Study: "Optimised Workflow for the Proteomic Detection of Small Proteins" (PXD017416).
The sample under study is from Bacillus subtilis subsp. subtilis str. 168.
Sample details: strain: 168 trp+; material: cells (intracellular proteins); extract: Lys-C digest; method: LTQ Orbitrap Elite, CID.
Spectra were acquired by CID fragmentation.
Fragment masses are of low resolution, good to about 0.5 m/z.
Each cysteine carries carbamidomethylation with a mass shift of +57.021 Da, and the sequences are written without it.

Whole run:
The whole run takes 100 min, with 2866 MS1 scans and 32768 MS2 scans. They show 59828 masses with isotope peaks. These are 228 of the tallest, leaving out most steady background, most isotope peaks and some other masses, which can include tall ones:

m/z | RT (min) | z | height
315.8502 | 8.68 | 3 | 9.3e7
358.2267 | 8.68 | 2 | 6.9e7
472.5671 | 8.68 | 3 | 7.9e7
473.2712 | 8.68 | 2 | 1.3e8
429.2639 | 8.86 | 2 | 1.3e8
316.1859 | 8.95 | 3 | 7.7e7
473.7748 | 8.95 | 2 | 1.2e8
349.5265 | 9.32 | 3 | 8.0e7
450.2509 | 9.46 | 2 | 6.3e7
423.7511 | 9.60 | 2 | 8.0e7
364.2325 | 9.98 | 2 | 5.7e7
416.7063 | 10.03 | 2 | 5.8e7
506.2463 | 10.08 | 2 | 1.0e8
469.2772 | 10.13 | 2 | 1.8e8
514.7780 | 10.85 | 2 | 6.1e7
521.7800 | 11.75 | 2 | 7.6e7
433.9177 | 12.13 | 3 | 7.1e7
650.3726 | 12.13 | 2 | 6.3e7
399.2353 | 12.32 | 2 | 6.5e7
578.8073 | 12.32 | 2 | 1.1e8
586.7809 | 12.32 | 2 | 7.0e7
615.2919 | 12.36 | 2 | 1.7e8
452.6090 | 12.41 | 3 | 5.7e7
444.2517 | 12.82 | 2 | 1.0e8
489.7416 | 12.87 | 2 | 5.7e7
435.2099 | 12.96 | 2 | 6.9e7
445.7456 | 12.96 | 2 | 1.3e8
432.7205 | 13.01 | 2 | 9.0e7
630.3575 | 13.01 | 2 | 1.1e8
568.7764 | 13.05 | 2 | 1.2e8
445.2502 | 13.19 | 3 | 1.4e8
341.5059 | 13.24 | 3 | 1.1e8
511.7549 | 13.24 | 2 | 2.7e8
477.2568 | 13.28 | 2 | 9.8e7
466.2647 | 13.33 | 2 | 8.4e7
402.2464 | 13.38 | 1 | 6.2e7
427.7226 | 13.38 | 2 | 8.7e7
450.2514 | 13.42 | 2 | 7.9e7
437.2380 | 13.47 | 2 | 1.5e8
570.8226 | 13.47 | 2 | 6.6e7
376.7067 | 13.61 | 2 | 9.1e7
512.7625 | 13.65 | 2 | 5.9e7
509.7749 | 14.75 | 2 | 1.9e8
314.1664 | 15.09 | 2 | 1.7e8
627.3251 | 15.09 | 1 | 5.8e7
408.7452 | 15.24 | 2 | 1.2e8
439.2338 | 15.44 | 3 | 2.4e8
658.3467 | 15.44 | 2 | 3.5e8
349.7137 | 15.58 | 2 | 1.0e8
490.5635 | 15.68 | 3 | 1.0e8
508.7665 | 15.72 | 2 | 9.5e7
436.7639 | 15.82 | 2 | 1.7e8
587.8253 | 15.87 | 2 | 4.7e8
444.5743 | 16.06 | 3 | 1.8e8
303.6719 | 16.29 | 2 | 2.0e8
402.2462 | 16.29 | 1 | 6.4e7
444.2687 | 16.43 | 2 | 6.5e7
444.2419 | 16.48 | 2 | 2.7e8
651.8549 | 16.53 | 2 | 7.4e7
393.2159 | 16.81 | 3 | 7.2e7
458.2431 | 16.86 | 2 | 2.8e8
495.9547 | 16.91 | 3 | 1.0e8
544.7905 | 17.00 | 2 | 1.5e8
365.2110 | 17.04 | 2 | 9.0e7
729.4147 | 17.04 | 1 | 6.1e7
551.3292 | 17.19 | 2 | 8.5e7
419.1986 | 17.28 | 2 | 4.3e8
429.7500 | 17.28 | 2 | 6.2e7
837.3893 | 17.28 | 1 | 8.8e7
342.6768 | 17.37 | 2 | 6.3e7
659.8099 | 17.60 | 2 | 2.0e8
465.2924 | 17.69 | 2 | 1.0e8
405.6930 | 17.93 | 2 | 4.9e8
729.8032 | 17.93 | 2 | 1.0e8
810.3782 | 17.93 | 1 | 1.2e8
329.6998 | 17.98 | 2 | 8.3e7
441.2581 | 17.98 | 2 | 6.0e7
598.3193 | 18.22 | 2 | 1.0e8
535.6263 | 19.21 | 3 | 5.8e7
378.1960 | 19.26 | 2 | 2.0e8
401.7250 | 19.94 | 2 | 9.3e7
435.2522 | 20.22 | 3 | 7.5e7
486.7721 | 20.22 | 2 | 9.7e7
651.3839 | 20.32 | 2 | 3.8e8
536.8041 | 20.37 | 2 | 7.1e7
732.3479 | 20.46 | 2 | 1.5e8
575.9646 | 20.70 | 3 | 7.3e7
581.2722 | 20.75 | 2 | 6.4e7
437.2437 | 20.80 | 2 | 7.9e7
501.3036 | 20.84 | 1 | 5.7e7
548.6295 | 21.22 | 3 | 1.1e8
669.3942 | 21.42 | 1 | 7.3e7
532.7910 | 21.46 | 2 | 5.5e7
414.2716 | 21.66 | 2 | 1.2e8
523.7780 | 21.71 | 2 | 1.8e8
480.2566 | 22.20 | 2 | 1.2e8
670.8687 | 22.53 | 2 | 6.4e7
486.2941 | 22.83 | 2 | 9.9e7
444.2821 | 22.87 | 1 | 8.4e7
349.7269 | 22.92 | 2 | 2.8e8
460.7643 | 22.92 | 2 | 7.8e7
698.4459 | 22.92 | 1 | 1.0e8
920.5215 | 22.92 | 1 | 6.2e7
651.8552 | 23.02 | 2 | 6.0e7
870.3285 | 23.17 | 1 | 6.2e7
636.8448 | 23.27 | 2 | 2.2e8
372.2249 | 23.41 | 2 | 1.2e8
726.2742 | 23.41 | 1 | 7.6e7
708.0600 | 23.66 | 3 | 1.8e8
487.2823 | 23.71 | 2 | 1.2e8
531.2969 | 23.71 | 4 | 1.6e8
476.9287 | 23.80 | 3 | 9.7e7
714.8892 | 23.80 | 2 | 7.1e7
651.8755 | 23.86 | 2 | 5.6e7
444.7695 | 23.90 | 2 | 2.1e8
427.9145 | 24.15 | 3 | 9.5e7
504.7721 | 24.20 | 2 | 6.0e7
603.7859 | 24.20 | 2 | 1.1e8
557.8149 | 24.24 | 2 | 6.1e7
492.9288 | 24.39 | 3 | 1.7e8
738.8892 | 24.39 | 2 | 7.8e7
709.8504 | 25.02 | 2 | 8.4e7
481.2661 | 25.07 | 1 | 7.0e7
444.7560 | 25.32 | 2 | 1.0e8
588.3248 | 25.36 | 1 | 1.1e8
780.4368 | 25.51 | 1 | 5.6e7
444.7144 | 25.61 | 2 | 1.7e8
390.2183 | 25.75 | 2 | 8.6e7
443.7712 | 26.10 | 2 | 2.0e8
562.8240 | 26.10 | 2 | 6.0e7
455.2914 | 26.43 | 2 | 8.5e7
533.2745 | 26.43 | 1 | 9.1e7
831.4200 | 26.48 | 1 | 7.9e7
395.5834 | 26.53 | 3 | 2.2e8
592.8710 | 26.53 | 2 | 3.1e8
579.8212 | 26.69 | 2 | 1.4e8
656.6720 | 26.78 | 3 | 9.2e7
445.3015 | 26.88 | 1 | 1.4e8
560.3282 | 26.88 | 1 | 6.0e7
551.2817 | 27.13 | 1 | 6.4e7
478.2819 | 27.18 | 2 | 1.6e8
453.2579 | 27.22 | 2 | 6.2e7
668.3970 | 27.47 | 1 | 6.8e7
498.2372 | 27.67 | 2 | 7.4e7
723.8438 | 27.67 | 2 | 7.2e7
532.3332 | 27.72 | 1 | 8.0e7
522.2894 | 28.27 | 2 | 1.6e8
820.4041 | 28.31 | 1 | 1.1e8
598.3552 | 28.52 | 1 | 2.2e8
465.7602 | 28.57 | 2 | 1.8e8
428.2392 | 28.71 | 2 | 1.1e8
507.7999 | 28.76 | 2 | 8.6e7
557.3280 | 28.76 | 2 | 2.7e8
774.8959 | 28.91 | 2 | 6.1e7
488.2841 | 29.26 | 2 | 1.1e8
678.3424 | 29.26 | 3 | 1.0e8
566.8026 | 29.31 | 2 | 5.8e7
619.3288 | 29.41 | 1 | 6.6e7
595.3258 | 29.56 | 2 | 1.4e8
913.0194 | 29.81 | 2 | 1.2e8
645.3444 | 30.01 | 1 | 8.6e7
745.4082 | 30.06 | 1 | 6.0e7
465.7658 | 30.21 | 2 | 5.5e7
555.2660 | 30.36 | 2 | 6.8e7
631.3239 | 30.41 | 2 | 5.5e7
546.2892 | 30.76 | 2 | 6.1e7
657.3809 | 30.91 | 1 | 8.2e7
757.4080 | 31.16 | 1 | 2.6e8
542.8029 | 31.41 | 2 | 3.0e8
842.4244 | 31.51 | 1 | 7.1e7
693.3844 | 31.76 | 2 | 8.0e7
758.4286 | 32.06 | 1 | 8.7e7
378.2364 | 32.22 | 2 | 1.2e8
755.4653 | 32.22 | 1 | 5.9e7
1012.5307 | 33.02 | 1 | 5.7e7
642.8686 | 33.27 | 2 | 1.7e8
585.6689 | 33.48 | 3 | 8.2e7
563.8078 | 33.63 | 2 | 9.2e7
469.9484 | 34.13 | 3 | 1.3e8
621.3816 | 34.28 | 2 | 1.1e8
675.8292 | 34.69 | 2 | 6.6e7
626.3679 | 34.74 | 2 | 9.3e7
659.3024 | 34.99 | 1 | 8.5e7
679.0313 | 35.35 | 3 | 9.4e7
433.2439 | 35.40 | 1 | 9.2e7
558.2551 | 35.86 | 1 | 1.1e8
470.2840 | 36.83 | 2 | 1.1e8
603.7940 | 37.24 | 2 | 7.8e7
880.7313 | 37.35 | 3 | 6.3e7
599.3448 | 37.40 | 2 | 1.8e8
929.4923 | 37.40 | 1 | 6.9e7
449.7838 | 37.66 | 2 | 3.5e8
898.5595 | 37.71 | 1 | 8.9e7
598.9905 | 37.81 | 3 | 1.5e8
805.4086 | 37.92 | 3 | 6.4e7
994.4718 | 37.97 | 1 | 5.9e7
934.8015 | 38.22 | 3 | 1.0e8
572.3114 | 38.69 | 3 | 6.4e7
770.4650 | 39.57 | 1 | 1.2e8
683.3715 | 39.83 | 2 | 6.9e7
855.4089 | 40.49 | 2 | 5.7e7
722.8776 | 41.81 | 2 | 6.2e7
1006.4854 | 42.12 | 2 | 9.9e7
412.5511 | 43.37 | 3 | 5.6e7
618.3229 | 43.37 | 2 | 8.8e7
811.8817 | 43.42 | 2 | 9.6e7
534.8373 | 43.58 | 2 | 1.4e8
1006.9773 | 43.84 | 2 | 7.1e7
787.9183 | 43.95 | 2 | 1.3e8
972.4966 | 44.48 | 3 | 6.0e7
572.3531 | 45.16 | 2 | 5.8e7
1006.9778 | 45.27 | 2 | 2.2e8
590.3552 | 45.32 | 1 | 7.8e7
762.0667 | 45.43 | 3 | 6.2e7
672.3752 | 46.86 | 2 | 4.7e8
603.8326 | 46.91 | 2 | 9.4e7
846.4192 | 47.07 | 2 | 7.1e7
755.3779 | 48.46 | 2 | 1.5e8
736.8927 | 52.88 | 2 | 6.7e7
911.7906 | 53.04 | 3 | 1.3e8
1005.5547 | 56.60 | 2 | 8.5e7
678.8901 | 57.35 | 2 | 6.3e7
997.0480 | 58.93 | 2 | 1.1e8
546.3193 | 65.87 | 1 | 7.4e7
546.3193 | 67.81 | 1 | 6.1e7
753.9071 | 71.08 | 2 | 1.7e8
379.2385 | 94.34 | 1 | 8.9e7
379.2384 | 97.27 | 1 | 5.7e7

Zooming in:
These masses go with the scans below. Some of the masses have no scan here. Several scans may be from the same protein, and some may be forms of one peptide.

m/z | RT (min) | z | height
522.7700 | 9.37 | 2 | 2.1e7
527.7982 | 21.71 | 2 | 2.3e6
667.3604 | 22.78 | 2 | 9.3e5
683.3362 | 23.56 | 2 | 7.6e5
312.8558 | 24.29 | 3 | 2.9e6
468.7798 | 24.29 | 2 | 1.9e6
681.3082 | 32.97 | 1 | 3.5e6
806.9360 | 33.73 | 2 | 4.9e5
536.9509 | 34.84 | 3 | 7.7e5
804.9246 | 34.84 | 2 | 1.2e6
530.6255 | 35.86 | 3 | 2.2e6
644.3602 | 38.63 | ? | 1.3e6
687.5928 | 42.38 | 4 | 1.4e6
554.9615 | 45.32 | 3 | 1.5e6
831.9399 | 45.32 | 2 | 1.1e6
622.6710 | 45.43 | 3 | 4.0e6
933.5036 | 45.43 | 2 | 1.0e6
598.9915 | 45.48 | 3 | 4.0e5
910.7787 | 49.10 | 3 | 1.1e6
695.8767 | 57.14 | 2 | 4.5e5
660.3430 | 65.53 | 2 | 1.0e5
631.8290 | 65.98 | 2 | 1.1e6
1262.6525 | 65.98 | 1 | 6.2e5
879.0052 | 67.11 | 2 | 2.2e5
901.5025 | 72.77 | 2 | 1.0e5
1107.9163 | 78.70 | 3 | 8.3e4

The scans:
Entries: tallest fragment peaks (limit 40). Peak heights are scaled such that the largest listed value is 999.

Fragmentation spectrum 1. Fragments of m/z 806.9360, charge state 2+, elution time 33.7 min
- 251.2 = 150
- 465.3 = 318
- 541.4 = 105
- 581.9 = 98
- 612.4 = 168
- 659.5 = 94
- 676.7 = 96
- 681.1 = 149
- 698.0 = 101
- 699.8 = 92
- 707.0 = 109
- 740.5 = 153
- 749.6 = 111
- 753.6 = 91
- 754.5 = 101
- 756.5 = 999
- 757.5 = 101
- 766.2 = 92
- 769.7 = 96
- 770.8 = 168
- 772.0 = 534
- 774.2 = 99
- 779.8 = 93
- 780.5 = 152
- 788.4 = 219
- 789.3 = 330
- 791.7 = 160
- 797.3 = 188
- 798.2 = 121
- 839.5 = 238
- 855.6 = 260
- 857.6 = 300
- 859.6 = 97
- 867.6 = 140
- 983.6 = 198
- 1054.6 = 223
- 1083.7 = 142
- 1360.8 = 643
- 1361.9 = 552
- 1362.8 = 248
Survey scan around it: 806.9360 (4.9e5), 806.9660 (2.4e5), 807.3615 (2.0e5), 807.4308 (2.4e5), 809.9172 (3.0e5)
Identified fragments:
659.5 → y7
756.5 → y8 +P
855.6 → y9 +V
983.6 → y10 +Q
1054.6 → y11 +A
541.4 → b6-NH3
612.4 → b7-NH3
740.5 → b8-NH3
839.5 → b9-NH3
Candidate: TGTGQLAQVPGVEVAGK picked at isotope +1, 45%; TGTGQ(+0.98)LAQVPGVEVAGK, 40%; other, 15%
Protein: Penicillin-binding protein 1A/1B (ponA, P39793)

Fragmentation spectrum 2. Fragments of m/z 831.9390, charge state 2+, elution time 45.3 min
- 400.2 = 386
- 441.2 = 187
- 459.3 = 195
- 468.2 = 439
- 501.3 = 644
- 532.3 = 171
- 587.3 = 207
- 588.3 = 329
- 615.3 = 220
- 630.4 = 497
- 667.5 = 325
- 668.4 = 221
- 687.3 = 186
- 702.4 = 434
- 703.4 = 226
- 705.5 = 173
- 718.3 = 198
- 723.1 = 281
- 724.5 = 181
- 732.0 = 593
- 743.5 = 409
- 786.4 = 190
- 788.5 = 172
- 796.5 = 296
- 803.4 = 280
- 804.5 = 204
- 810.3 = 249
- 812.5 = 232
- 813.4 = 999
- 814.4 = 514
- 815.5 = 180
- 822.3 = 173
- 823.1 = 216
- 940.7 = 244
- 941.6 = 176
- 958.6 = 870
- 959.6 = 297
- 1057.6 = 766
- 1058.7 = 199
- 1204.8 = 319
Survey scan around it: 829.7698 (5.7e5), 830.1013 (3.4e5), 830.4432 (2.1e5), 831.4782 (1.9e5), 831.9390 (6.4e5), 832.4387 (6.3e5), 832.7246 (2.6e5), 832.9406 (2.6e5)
Identified fragments:
400.2 → y3 +PRK
501.3 → y4 +T
630.4 → y5 +E
743.5 → y6 +L
958.6 → y8 +QS
1057.6 → y9 +V
1204.8 → y10 +F
667.5 → y11^2 +E
732.0 → y12^2 +E
788.5 → y13^2 +I
459.3 → b4
705.5 → b6 +FV
812.5 → y7-H2O
723.1 → y12-H2O^2
441.2 → b4-H2O
588.3 → b5-H2O
687.3 → b6-H2O
823.1 → prec-H2O^2
959.6 → y8 isotope
1058.7 → y9 isotope
Candidate: SIEEFVQSLETPRK, 99%
Protein: 6-phosphogluconate dehydrogenase, NADP(+)-dependent, decarboxylating (gndA, P80859)

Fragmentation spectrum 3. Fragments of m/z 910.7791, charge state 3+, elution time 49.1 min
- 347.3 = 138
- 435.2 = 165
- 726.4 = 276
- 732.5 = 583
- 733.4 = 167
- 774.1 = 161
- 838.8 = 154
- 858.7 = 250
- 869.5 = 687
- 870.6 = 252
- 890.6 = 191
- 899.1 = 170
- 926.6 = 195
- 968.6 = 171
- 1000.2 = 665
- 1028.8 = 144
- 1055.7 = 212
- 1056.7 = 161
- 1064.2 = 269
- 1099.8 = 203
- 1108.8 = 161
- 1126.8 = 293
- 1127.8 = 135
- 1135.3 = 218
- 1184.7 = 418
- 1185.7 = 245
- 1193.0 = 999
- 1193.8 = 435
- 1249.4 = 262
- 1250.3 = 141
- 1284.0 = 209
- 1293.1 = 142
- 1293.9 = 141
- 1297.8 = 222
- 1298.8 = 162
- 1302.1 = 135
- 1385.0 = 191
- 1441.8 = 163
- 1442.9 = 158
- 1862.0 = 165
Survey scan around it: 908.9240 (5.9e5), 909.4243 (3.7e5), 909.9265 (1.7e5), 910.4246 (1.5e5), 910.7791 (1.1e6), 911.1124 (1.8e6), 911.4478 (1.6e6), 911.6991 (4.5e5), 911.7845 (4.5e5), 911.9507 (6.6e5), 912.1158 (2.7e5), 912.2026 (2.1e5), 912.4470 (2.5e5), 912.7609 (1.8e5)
Identified fragments:
347.3 → y3 +LSK
732.5 → y8
869.5 → y9 +H
968.6 → y10 +V
1126.8 → y12 +GT
774.1 → y16^2
838.8 → y17^2 +E
926.6 → b8
1055.7 → b9 +E
1184.7 → b10 +E
1297.8 → b11 +L
1441.8 → b13 +SG
1862.0 → b17
1000.2 → b18^2 +H
1028.8 → b19^2 +G
1064.2 → b20^2 +A
1099.8 → b21^2 +A
1135.3 → b22^2 +A
1193.0 → b23^2 +D
1249.4 → b24^2 +L
1108.8 → y12-H2O
1284.0 → b25-H2O^2
733.4 → y8 isotope
870.6 → y9 isotope
1056.7 → b9 isotope
1127.8 → y12 isotope
1185.7 → b10 isotope
1298.8 → b11 isotope
1442.9 → b13 isotope
Candidate: (-17.03)-QETVDRTIEELSGYGTVHGAAADLSK, 99%
Protein: Uncharacterized oxidoreductase YvrD (yvrD, O34782)

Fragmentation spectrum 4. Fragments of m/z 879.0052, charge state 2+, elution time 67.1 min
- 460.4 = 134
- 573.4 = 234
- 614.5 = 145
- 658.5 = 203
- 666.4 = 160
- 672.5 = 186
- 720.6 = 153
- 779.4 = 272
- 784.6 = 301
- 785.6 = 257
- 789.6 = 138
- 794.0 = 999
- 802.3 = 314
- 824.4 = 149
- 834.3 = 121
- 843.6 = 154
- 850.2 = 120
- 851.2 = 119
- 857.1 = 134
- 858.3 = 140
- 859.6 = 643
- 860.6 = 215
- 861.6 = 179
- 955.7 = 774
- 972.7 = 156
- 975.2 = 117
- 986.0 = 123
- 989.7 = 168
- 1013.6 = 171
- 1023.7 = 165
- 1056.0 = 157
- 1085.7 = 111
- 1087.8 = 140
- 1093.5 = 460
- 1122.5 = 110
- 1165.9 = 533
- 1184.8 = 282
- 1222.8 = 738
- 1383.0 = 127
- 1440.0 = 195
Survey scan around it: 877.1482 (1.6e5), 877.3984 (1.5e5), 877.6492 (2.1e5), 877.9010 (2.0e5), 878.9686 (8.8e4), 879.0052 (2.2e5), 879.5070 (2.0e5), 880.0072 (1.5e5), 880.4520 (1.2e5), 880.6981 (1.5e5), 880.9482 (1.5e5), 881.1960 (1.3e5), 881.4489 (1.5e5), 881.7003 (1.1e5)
Identified fragments:
460.4 → y4
573.4 → y5 +I
672.5 → y6 +V
785.6 → y7 +L
955.7 → y9 +GL
1165.9 → y11 +PI
1222.8 → y12 +G
1383.0 → y13 +C
1440.0 → y14 +G
720.6 → y14^2
794.0 → y15^2 +F
843.6 → y16^2 +V
802.3 → b8
859.6 → b9 +G
1085.7 → b11 +LL
1184.8 → b12 +V
860.6 → b9 isotope
Candidate: AVFGCGPIGLLVIEALK, 99%
Protein: (R,R)-butanediol dehydrogenase (bdhA, O34788)

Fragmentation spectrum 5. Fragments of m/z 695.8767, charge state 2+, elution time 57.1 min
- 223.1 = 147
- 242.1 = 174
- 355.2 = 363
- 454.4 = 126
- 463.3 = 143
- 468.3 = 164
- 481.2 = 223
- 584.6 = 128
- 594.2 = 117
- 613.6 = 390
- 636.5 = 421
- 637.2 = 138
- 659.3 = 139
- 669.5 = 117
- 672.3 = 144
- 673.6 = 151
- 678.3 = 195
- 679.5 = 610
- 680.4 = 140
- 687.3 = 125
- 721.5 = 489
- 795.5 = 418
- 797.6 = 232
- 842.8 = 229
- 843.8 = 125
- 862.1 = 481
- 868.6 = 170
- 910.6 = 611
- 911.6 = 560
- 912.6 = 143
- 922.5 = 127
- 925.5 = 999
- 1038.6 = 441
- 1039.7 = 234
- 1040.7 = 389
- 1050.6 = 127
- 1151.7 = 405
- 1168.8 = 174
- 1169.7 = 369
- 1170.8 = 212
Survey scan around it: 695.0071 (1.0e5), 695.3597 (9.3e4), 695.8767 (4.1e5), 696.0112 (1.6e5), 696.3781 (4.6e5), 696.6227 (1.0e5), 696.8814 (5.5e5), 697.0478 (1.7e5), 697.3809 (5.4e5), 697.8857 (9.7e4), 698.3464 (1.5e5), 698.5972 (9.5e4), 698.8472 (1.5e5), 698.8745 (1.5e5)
Identified fragments:
223.1 → y2 +GF
481.2 → y4 +EE
594.2 → y5 +I
1050.6 → y9
242.1 → b2 +KI
454.4 → b4 +VL
797.6 → b7 +DDL
910.6 → b8 +I
1168.8 → b10 +EE
613.6 → b11^2 +G
463.3 → y4-H2O
1151.7 → b10-NH3
Candidate: KIVLDDLIEEGF, 99%
Protein: (R,R)-butanediol dehydrogenase (bdhA, O34788)

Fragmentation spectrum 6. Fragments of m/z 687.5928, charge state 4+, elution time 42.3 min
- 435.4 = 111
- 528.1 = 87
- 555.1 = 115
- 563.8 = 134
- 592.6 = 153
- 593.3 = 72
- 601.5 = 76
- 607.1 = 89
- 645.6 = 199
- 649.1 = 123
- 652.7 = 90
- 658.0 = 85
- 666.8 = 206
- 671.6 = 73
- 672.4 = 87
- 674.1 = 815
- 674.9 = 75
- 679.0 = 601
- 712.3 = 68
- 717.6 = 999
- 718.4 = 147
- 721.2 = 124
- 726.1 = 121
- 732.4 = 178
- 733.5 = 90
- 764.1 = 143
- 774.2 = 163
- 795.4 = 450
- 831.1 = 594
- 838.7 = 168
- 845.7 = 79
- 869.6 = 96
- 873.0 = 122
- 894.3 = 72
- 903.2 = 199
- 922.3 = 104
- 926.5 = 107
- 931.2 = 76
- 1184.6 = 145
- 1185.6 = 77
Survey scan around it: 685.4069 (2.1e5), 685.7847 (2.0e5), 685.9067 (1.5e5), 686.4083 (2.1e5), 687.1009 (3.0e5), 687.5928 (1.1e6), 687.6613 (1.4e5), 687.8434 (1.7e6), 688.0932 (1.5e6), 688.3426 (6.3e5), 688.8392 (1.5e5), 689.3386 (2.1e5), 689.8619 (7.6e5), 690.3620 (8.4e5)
Compared with scan 3, this peptide measures about 17.03 Da heavier. Shared peaks include that scan's y8, y9 and y16^2.
Identified fragments:
732.4 → y8
869.6 → y9 +H
435.4 → y9^2
563.8 → y12^2 +GTV
645.6 → y13^2 +Y
674.1 → y14^2 +G
717.6 → y15^2 +S
774.2 → y16^2 +L
903.2 → y18^2 +EE
726.1 → y21^3 +RTI
764.1 → y22^3 +D
601.5 → b10^2
658.0 → b11^2 +L
712.3 → b6-NH3
926.5 → b8-NH3
1184.6 → b10-NH3
931.2 → b17-H2O^2
831.1 → y24^3 or b15-H2O^2
838.7 → y17^2 or b24^3
733.5 → y8 isotope
1185.6 → b10-NH3 isotope
Candidate: QETVDRTIEELSGYGTVHGAAADLSK, 99%
Protein: Uncharacterized oxidoreductase YvrD (yvrD, O34782)

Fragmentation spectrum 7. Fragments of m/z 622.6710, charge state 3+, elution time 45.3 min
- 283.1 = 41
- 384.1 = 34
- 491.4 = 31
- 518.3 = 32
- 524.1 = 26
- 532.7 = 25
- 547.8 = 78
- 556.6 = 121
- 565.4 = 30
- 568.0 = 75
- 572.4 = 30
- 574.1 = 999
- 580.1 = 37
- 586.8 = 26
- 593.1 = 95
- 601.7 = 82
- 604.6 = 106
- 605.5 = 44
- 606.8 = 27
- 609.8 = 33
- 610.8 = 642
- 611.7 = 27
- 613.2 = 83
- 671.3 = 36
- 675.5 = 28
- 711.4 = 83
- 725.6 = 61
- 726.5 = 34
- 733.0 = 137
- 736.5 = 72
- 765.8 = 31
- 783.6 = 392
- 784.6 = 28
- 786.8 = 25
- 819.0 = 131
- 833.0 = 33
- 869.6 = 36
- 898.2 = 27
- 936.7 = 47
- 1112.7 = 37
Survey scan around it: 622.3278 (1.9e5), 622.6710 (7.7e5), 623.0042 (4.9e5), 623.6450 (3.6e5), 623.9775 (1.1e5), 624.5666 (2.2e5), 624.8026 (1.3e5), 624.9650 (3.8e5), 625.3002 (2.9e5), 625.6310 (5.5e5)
Identified fragments:
736.5 → y6
936.7 → y8 +SL
532.7 → y9^2 +Q
675.5 → y12^2 +ATI
733.0 → y13^2 +D
783.6 → y14^2 +T
819.0 → y15^2 +A
869.6 → y16^2 +T
898.2 → y17^2 +G
593.1 → y17-H2O^3
283.1 → b4-H2O
556.6 → b12-H2O^2
613.2 → b13-H2O^2
574.1 → y16-H2O^3 or b17^3
Candidate: AGTATDATIQSLLPHLEK, 99%
Protein: 6-phosphogluconate dehydrogenase, NADP(+)-dependent, decarboxylating (gndA, P80859)

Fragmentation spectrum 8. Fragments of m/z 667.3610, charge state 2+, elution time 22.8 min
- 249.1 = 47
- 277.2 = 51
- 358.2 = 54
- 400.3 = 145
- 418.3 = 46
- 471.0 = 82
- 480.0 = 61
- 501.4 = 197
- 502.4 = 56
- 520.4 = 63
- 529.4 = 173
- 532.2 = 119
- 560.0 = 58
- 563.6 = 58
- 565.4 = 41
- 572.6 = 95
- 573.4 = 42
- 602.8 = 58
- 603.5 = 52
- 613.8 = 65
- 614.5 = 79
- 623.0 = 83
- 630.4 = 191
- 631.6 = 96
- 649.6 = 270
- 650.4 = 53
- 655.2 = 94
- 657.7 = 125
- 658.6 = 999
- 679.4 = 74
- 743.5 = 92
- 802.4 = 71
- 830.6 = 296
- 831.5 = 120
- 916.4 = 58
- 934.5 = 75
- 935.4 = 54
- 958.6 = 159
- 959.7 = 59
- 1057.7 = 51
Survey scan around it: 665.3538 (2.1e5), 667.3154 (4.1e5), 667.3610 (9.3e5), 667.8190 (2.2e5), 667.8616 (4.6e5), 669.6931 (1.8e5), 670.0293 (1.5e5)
Against scan 2, the neutral mass is about 329.16 Da lighter. The peaks in common include that scan's y3, y4, y5, y6, y8 and y9.
Identified fragments:
400.3 → y3 +PRK
501.4 → y4 +T
630.4 → y5 +E
743.5 → y6 +L
830.6 → y7 +S
958.6 → y8 +Q
480.0 → y8^2
1057.7 → y9 +V
529.4 → y9^2
602.8 → y10^2 +F
277.2 → b2 +EF
934.5 → b8
471.0 → y8-H2O^2
520.4 → y9-H2O^2
358.2 → b3-H2O
916.4 → b8-H2O
249.1 → a2
658.6 → prec-H2O^2
502.4 → y4 isotope
631.6 → y5 isotope
831.5 → y7 isotope
935.4 → b8 isotope
959.7 → y8 isotope
Candidate: EFVQSLETPRK, 99%
Protein: 6-phosphogluconate dehydrogenase, NADP(+)-dependent, decarboxylating (gndA, P80859)

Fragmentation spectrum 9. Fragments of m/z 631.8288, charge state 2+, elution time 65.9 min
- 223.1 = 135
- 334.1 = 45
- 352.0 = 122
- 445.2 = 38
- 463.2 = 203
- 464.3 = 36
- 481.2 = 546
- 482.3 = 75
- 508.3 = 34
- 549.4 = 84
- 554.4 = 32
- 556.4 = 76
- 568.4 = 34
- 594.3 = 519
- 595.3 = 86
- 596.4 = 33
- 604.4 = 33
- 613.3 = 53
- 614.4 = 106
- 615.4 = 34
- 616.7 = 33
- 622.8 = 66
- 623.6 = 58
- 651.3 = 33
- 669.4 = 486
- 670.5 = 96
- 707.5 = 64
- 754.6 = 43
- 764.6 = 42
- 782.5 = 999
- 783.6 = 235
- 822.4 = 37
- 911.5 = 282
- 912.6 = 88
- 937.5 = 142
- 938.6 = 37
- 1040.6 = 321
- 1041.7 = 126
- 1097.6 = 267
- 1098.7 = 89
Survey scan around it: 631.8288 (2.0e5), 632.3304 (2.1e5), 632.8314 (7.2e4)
Relative to scan 5, this peptide measures about 128.10 Da lighter. Recurring here: scan 5's y2, y4 and y5. Moved by the same mass: scan 5's b7 to 669.4 (b6 here), b8 to 782.5 (b7 here), b10 to 1040.6 (b9 here).
Identified fragments:
223.1 → y2 +GF
352.0 → y3 +E
481.2 → y4 +E
594.3 → y5 +I
707.5 → y6 +L
822.4 → y7 +D
937.5 → y8 +D
556.4 → b5
669.4 → b6 +L
782.5 → b7 +I
911.5 → b8 +E
1040.6 → b9 +E
1097.6 → b10 +G
334.1 → y3-H2O
463.2 → y4-H2O
651.3 → b6-H2O
764.6 → b7-H2O
754.6 → a7
622.8 → prec-H2O^2
464.3 → y4-H2O isotope
482.3 → y4 isotope
595.3 → y5 isotope
670.5 → b6 isotope
783.6 → b7 isotope
912.6 → b8 isotope
938.6 → y8 isotope
1041.7 → b9 isotope
1098.7 → b10 isotope
Candidate: IVLDDLIEEGF, 99%
Protein: (R,R)-butanediol dehydrogenase (bdhA, O34788)

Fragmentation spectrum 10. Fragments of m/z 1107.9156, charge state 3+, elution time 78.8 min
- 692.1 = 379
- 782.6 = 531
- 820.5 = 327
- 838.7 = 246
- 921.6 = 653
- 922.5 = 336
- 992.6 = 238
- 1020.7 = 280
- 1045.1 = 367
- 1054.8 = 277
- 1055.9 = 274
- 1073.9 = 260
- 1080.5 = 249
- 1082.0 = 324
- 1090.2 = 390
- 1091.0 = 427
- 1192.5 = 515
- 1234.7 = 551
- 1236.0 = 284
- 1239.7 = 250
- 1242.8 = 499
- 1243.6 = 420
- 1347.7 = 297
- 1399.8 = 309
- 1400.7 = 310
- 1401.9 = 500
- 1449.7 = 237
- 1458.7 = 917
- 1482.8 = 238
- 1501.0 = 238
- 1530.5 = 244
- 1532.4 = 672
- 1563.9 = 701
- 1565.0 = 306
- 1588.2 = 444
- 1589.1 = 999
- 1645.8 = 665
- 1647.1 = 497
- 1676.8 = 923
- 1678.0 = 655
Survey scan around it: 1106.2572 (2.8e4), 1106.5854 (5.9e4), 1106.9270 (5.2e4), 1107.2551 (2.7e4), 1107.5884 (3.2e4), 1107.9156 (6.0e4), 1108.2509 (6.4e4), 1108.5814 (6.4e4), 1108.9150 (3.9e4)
Identified fragments: none
Candidate: unidentified

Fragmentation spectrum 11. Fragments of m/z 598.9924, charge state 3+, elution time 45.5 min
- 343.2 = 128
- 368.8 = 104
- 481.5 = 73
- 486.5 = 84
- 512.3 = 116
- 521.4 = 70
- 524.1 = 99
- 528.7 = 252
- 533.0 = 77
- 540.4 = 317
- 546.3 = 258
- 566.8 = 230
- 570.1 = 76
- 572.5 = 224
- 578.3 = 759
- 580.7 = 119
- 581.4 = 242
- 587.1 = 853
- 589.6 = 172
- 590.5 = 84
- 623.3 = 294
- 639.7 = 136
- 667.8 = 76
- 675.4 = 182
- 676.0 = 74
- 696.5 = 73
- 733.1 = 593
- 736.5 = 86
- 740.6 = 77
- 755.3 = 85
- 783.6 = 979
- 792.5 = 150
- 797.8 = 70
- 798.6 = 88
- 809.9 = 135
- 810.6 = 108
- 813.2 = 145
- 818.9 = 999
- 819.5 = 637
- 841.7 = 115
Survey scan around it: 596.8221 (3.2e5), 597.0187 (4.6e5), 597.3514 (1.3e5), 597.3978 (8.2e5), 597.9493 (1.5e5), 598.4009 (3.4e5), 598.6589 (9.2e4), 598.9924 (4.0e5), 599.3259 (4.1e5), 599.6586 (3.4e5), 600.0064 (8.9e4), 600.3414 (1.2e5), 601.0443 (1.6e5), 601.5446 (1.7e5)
Compared with scan 7, this peptide measures about 71.04 Da lighter. Shared peaks include that scan's y6, y9^2, y12^2, y13^2, y14^2 and y15^2.
Identified fragments:
623.3 → y5
736.5 → y6 +L
368.8 → y6^2
533.0 → y9^2 +QSL
589.6 → y10^2 +I
675.4 → y12^2 +AT
733.1 → y13^2 +D
783.6 → y14^2 +T
818.9 → y15^2 +A
587.1 → b12^2
521.4 → b11-H2O^2
Candidate: GTATDATIQSLLPHLEK, 99%
Protein: 6-phosphogluconate dehydrogenase, NADP(+)-dependent, decarboxylating (gndA, P80859)

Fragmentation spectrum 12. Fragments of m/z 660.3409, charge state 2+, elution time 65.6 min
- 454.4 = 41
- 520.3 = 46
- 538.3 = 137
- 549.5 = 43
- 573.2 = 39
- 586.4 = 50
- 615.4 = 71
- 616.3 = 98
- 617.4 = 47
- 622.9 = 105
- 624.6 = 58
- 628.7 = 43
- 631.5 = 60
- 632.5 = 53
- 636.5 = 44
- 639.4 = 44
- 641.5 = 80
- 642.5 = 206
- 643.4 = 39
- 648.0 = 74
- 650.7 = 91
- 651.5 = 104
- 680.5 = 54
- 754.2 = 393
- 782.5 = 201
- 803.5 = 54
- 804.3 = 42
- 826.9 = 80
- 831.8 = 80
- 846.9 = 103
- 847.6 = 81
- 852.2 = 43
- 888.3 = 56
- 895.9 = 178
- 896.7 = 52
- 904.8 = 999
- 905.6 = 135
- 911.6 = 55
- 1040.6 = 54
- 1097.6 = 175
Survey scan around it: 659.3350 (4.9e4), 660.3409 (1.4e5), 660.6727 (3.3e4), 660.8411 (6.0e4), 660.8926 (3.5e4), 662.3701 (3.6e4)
Against scan 9, the neutral mass is about 57.02 Da heavier. Shared peaks include that scan's b7, b8, b9 and b10. Moved by the same mass: scan 9's y4 to 538.3 (y5 here).
Identified fragments:
538.3 → y5
782.5 → b7
911.6 → b8 +E
1040.6 → b9 +E
1097.6 → b10 +G
520.3 → y5-H2O
641.5 → a6
Candidate: IVLDDLIEEGFG, 90%
Protein: (R,R)-butanediol dehydrogenase (bdhA, O34788)

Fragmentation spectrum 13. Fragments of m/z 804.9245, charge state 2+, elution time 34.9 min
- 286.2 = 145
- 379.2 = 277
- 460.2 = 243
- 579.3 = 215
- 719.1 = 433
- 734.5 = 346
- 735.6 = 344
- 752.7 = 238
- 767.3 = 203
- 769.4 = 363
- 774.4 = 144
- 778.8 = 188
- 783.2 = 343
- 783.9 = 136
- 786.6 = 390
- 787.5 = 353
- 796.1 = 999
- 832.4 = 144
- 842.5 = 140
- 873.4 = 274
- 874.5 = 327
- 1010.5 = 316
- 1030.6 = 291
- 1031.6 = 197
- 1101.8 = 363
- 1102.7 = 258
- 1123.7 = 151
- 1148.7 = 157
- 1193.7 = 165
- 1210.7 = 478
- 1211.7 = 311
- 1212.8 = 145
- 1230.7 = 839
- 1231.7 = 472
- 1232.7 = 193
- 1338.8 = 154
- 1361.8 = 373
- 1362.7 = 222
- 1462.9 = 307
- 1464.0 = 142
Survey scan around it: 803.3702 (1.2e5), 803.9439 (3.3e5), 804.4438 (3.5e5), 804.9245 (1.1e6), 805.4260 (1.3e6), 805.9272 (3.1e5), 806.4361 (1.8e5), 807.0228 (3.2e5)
Identified fragments:
379.2 → y3 +MTK
579.3 → y5 +AE
767.3 → y7 +GM
1010.5 → y9 +SR
1123.7 → y10 +L
1210.7 → y11 +S
719.1 → y13^2 +LI
286.2 → b3 +TAL
842.5 → b8
1030.6 → b10 +GM
1230.7 → b12 +AE
1361.8 → b13 +M
1462.9 → b14 +T
1193.7 → y11-NH3
796.1 → prec-H2O^2
1031.6 → b10 isotope
1211.7 → y11 isotope
1231.7 → b12 isotope
1362.7 → b13 isotope
1464.0 → b14 isotope
Candidate: TALISLSRGMAEMTK, 99%
Protein: Uncharacterized oxidoreductase YvrD (yvrD, O34782)

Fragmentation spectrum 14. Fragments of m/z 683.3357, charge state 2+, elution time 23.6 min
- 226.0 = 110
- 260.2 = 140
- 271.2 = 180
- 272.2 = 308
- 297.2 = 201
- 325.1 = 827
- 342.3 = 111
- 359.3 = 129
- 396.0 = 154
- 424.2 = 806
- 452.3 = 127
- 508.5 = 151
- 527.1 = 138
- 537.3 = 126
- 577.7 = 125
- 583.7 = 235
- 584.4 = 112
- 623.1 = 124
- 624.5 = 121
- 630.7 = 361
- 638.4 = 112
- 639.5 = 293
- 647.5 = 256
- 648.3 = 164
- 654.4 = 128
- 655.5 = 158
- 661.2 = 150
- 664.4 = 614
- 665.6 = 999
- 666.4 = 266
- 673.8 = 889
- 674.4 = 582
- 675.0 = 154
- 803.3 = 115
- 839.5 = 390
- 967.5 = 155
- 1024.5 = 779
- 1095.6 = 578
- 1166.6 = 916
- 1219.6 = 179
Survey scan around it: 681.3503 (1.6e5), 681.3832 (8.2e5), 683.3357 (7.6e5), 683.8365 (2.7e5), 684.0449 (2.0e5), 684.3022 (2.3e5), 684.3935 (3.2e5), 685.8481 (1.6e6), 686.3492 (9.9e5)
Identified fragments:
260.2 → y2 +IK
508.5 → y4 +TF
839.5 → y7 +DTD
967.5 → y8 +Q
1024.5 → y9 +G
1095.6 → y10 +A
1166.6 → y11 +A
583.7 → y11^2
271.2 → b3 +AQA
342.3 → b4 +A
1219.6 → b12
674.4 → prec-H2O^2
Candidate: AQAAGQDTDTFIK, 99%
Protein: Uncharacterized oxidoreductase YvrD (yvrD, O34782)

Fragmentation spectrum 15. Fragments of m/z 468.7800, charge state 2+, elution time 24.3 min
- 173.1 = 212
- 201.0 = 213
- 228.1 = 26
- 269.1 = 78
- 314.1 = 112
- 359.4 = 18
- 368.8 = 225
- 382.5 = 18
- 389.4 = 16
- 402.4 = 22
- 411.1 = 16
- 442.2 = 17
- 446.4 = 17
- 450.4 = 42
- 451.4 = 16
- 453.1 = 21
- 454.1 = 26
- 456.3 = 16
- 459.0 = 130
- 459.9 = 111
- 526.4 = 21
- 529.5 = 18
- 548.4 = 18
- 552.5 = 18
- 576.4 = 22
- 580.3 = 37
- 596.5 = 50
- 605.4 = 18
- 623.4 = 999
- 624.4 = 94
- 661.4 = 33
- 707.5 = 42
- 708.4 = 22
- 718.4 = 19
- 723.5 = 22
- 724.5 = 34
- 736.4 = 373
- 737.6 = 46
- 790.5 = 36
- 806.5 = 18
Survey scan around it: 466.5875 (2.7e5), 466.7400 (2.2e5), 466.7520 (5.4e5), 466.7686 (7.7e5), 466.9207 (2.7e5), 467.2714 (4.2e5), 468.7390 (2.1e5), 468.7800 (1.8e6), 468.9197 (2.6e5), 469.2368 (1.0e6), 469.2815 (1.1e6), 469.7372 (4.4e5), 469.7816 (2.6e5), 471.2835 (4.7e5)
Relative to scan 11, the neutral mass is about 858.41 Da lighter. Shared peaks include that scan's y5, y6 and y6^2.
Identified fragments:
526.4 → y4
623.4 → y5 +P
736.4 → y6 +L
368.8 → y6^2
201.0 → b2 +SL
314.1 → b3 +L
661.4 → b6 +PHL
790.5 → b7 +E
173.1 → a2
624.4 → y5 isotope
737.6 → y6 isotope
Candidate: SLLPHLEK, 99%
Protein: 6-phosphogluconate dehydrogenase, NADP(+)-dependent, decarboxylating (gndA, P80859)

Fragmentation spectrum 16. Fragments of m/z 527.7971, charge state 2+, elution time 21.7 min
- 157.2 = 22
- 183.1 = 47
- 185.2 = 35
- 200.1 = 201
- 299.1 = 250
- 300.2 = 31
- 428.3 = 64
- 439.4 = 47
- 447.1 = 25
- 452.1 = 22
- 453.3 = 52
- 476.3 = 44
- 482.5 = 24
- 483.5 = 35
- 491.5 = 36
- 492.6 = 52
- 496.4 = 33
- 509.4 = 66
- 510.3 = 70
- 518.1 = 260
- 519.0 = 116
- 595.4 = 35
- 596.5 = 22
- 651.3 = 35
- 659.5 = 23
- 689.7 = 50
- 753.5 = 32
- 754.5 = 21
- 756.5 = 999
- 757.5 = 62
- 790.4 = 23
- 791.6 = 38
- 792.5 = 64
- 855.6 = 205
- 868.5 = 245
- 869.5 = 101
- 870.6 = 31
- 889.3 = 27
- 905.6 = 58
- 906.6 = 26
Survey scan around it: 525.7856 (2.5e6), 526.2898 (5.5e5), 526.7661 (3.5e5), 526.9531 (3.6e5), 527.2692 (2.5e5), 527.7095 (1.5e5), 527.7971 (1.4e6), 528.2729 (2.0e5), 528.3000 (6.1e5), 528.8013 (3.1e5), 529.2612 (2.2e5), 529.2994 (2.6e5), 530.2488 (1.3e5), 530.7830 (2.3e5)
Identified fragments:
659.5 → y7
756.5 → y8 +P
855.6 → y9 +V
428.3 → y9^2
200.1 → b2 +AQ
299.1 → b3 +V
453.3 → b5 +PG
183.1 → b2-NH3
757.5 → y8 isotope
Candidate: AQVPGVEVAGK, 99%
Protein: Penicillin-binding protein 1A/1B (ponA, P39793)

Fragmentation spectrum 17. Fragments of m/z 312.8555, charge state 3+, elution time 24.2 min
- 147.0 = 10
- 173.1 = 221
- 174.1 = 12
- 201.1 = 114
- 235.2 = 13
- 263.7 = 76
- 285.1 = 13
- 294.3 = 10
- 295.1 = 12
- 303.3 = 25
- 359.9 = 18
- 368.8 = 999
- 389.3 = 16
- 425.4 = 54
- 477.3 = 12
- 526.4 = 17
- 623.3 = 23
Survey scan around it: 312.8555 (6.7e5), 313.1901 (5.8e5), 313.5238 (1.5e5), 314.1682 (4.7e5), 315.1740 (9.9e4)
The same neutral mass as scan 15, in a different charge state and at about the same time. The peaks in common include scan 15's b2, y5 and y6^2.
Identified fragments:
263.7 → y4^2
623.3 → y5 +P
368.8 → y6^2 +L
425.4 → y7^2 +L
201.1 → b2 +SL
303.3 → y5-H2O^2
173.1 → a2
Candidate: SLLPHLEK, 99%
Protein: 6-phosphogluconate dehydrogenase, NADP(+)-dependent, decarboxylating (gndA, P80859)

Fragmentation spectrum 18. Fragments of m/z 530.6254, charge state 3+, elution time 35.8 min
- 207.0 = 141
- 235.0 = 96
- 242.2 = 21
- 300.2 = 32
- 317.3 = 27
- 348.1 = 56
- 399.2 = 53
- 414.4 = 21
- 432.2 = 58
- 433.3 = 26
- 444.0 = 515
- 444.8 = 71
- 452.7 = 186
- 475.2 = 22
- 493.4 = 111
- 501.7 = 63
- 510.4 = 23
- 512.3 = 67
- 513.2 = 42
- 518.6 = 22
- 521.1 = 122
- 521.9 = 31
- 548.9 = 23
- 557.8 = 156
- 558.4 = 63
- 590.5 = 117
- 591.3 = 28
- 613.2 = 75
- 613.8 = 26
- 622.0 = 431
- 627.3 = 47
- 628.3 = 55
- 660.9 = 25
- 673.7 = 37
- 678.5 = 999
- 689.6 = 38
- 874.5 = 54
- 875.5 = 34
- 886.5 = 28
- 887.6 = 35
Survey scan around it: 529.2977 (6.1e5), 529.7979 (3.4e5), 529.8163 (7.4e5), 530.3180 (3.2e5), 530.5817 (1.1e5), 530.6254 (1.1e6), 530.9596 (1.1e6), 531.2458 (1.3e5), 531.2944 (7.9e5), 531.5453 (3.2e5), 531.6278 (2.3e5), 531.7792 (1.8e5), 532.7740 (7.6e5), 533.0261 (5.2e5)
Identified fragments:
475.2 → y4
493.4 → y10^2
557.8 → y11^2 +E
622.0 → y12^2 +Q
678.5 → y13^2 +L
235.0 → b2 +SF
348.1 → b3 +L
207.0 → a2
452.7 → b9^2 or y13^3
Candidate: SFLQEGAAVIVN(+0.98)GRK, 80%; other, 20%
Protein: Uncharacterized oxidoreductase YvrD (yvrD, O34782), if the peptide is right

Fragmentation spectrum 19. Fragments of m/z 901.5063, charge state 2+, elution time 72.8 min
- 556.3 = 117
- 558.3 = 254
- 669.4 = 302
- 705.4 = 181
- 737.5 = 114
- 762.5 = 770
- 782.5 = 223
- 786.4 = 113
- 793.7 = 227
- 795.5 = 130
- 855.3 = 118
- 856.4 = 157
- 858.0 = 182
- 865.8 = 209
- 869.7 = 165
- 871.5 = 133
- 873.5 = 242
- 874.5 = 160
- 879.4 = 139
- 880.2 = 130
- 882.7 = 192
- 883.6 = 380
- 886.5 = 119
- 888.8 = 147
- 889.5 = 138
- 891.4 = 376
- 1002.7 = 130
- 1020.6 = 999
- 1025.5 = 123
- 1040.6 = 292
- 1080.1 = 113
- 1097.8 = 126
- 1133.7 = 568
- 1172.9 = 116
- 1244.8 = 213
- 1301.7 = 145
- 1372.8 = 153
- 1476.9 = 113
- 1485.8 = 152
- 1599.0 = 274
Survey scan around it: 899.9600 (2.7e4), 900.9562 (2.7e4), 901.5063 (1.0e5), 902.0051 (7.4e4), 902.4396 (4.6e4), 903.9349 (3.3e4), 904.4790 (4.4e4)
Identified fragments: none
Candidate: none found

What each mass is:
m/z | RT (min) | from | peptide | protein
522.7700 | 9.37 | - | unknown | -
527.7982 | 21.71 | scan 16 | AQVPGVEVAGK | ponA
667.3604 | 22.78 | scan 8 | EFVQSLETPRK | gndA
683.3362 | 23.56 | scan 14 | AQAAGQDTDTFIK | yvrD
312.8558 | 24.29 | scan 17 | SLLPHLEK | gndA
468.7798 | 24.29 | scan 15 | SLLPHLEK | gndA
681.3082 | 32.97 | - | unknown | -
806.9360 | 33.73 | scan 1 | TGTGQLAQVPGVEVAGK picked at isotope +1 (uncertain) | ponA
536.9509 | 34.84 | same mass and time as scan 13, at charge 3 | TALISLSRGMAEMTK | yvrD
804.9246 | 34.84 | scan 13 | TALISLSRGMAEMTK | yvrD
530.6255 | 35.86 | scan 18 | SFLQEGAAVIVN(+0.98)GRK (uncertain) | yvrD, if the peptide is right
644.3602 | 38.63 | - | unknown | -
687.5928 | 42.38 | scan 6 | QETVDRTIEELSGYGTVHGAAADLSK | yvrD
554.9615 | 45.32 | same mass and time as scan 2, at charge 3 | SIEEFVQSLETPRK | gndA
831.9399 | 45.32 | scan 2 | SIEEFVQSLETPRK | gndA
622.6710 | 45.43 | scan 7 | AGTATDATIQSLLPHLEK | gndA
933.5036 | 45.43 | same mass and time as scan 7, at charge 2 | AGTATDATIQSLLPHLEK | gndA
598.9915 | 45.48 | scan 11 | GTATDATIQSLLPHLEK | gndA
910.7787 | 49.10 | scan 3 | (-17.03)-QETVDRTIEELSGYGTVHGAAADLSK | yvrD
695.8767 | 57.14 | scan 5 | KIVLDDLIEEGF | bdhA
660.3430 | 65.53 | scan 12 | IVLDDLIEEGFG | bdhA
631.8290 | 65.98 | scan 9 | IVLDDLIEEGF | bdhA
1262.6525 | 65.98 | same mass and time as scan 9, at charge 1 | IVLDDLIEEGF | bdhA
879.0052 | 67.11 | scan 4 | AVFGCGPIGLLVIEALK | bdhA
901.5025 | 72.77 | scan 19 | unknown | -
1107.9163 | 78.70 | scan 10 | unknown | -

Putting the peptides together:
- Scans 1 and 16: 2 peptides of Penicillin-binding protein 1A/1B (ponA, P39793). These scans cover residues 557-573 of its 914 residues.
- Scans 2, 7, 8, 11, 15 and 17: 5 peptides of 6-phosphogluconate dehydrogenase, NADP(+)-dependent, decarboxylating (gndA, P80859). These scans cover residues 56-69 and 76-93 of its 469 residues.
- Scans 3, 6, 13 and 14: 3 peptides of Uncharacterized oxidoreductase YvrD (yvrD, O34782). These scans cover residues 41-66, 159-173 and 200-212 of its 263 residues. Scan 18 may belong here too.
- Scans 4, 5, 9 and 12: 4 peptides of (R,R)-butanediol dehydrogenase (bdhA, O34788). These scans cover residues 173-189 and 318-330 of its 346 residues.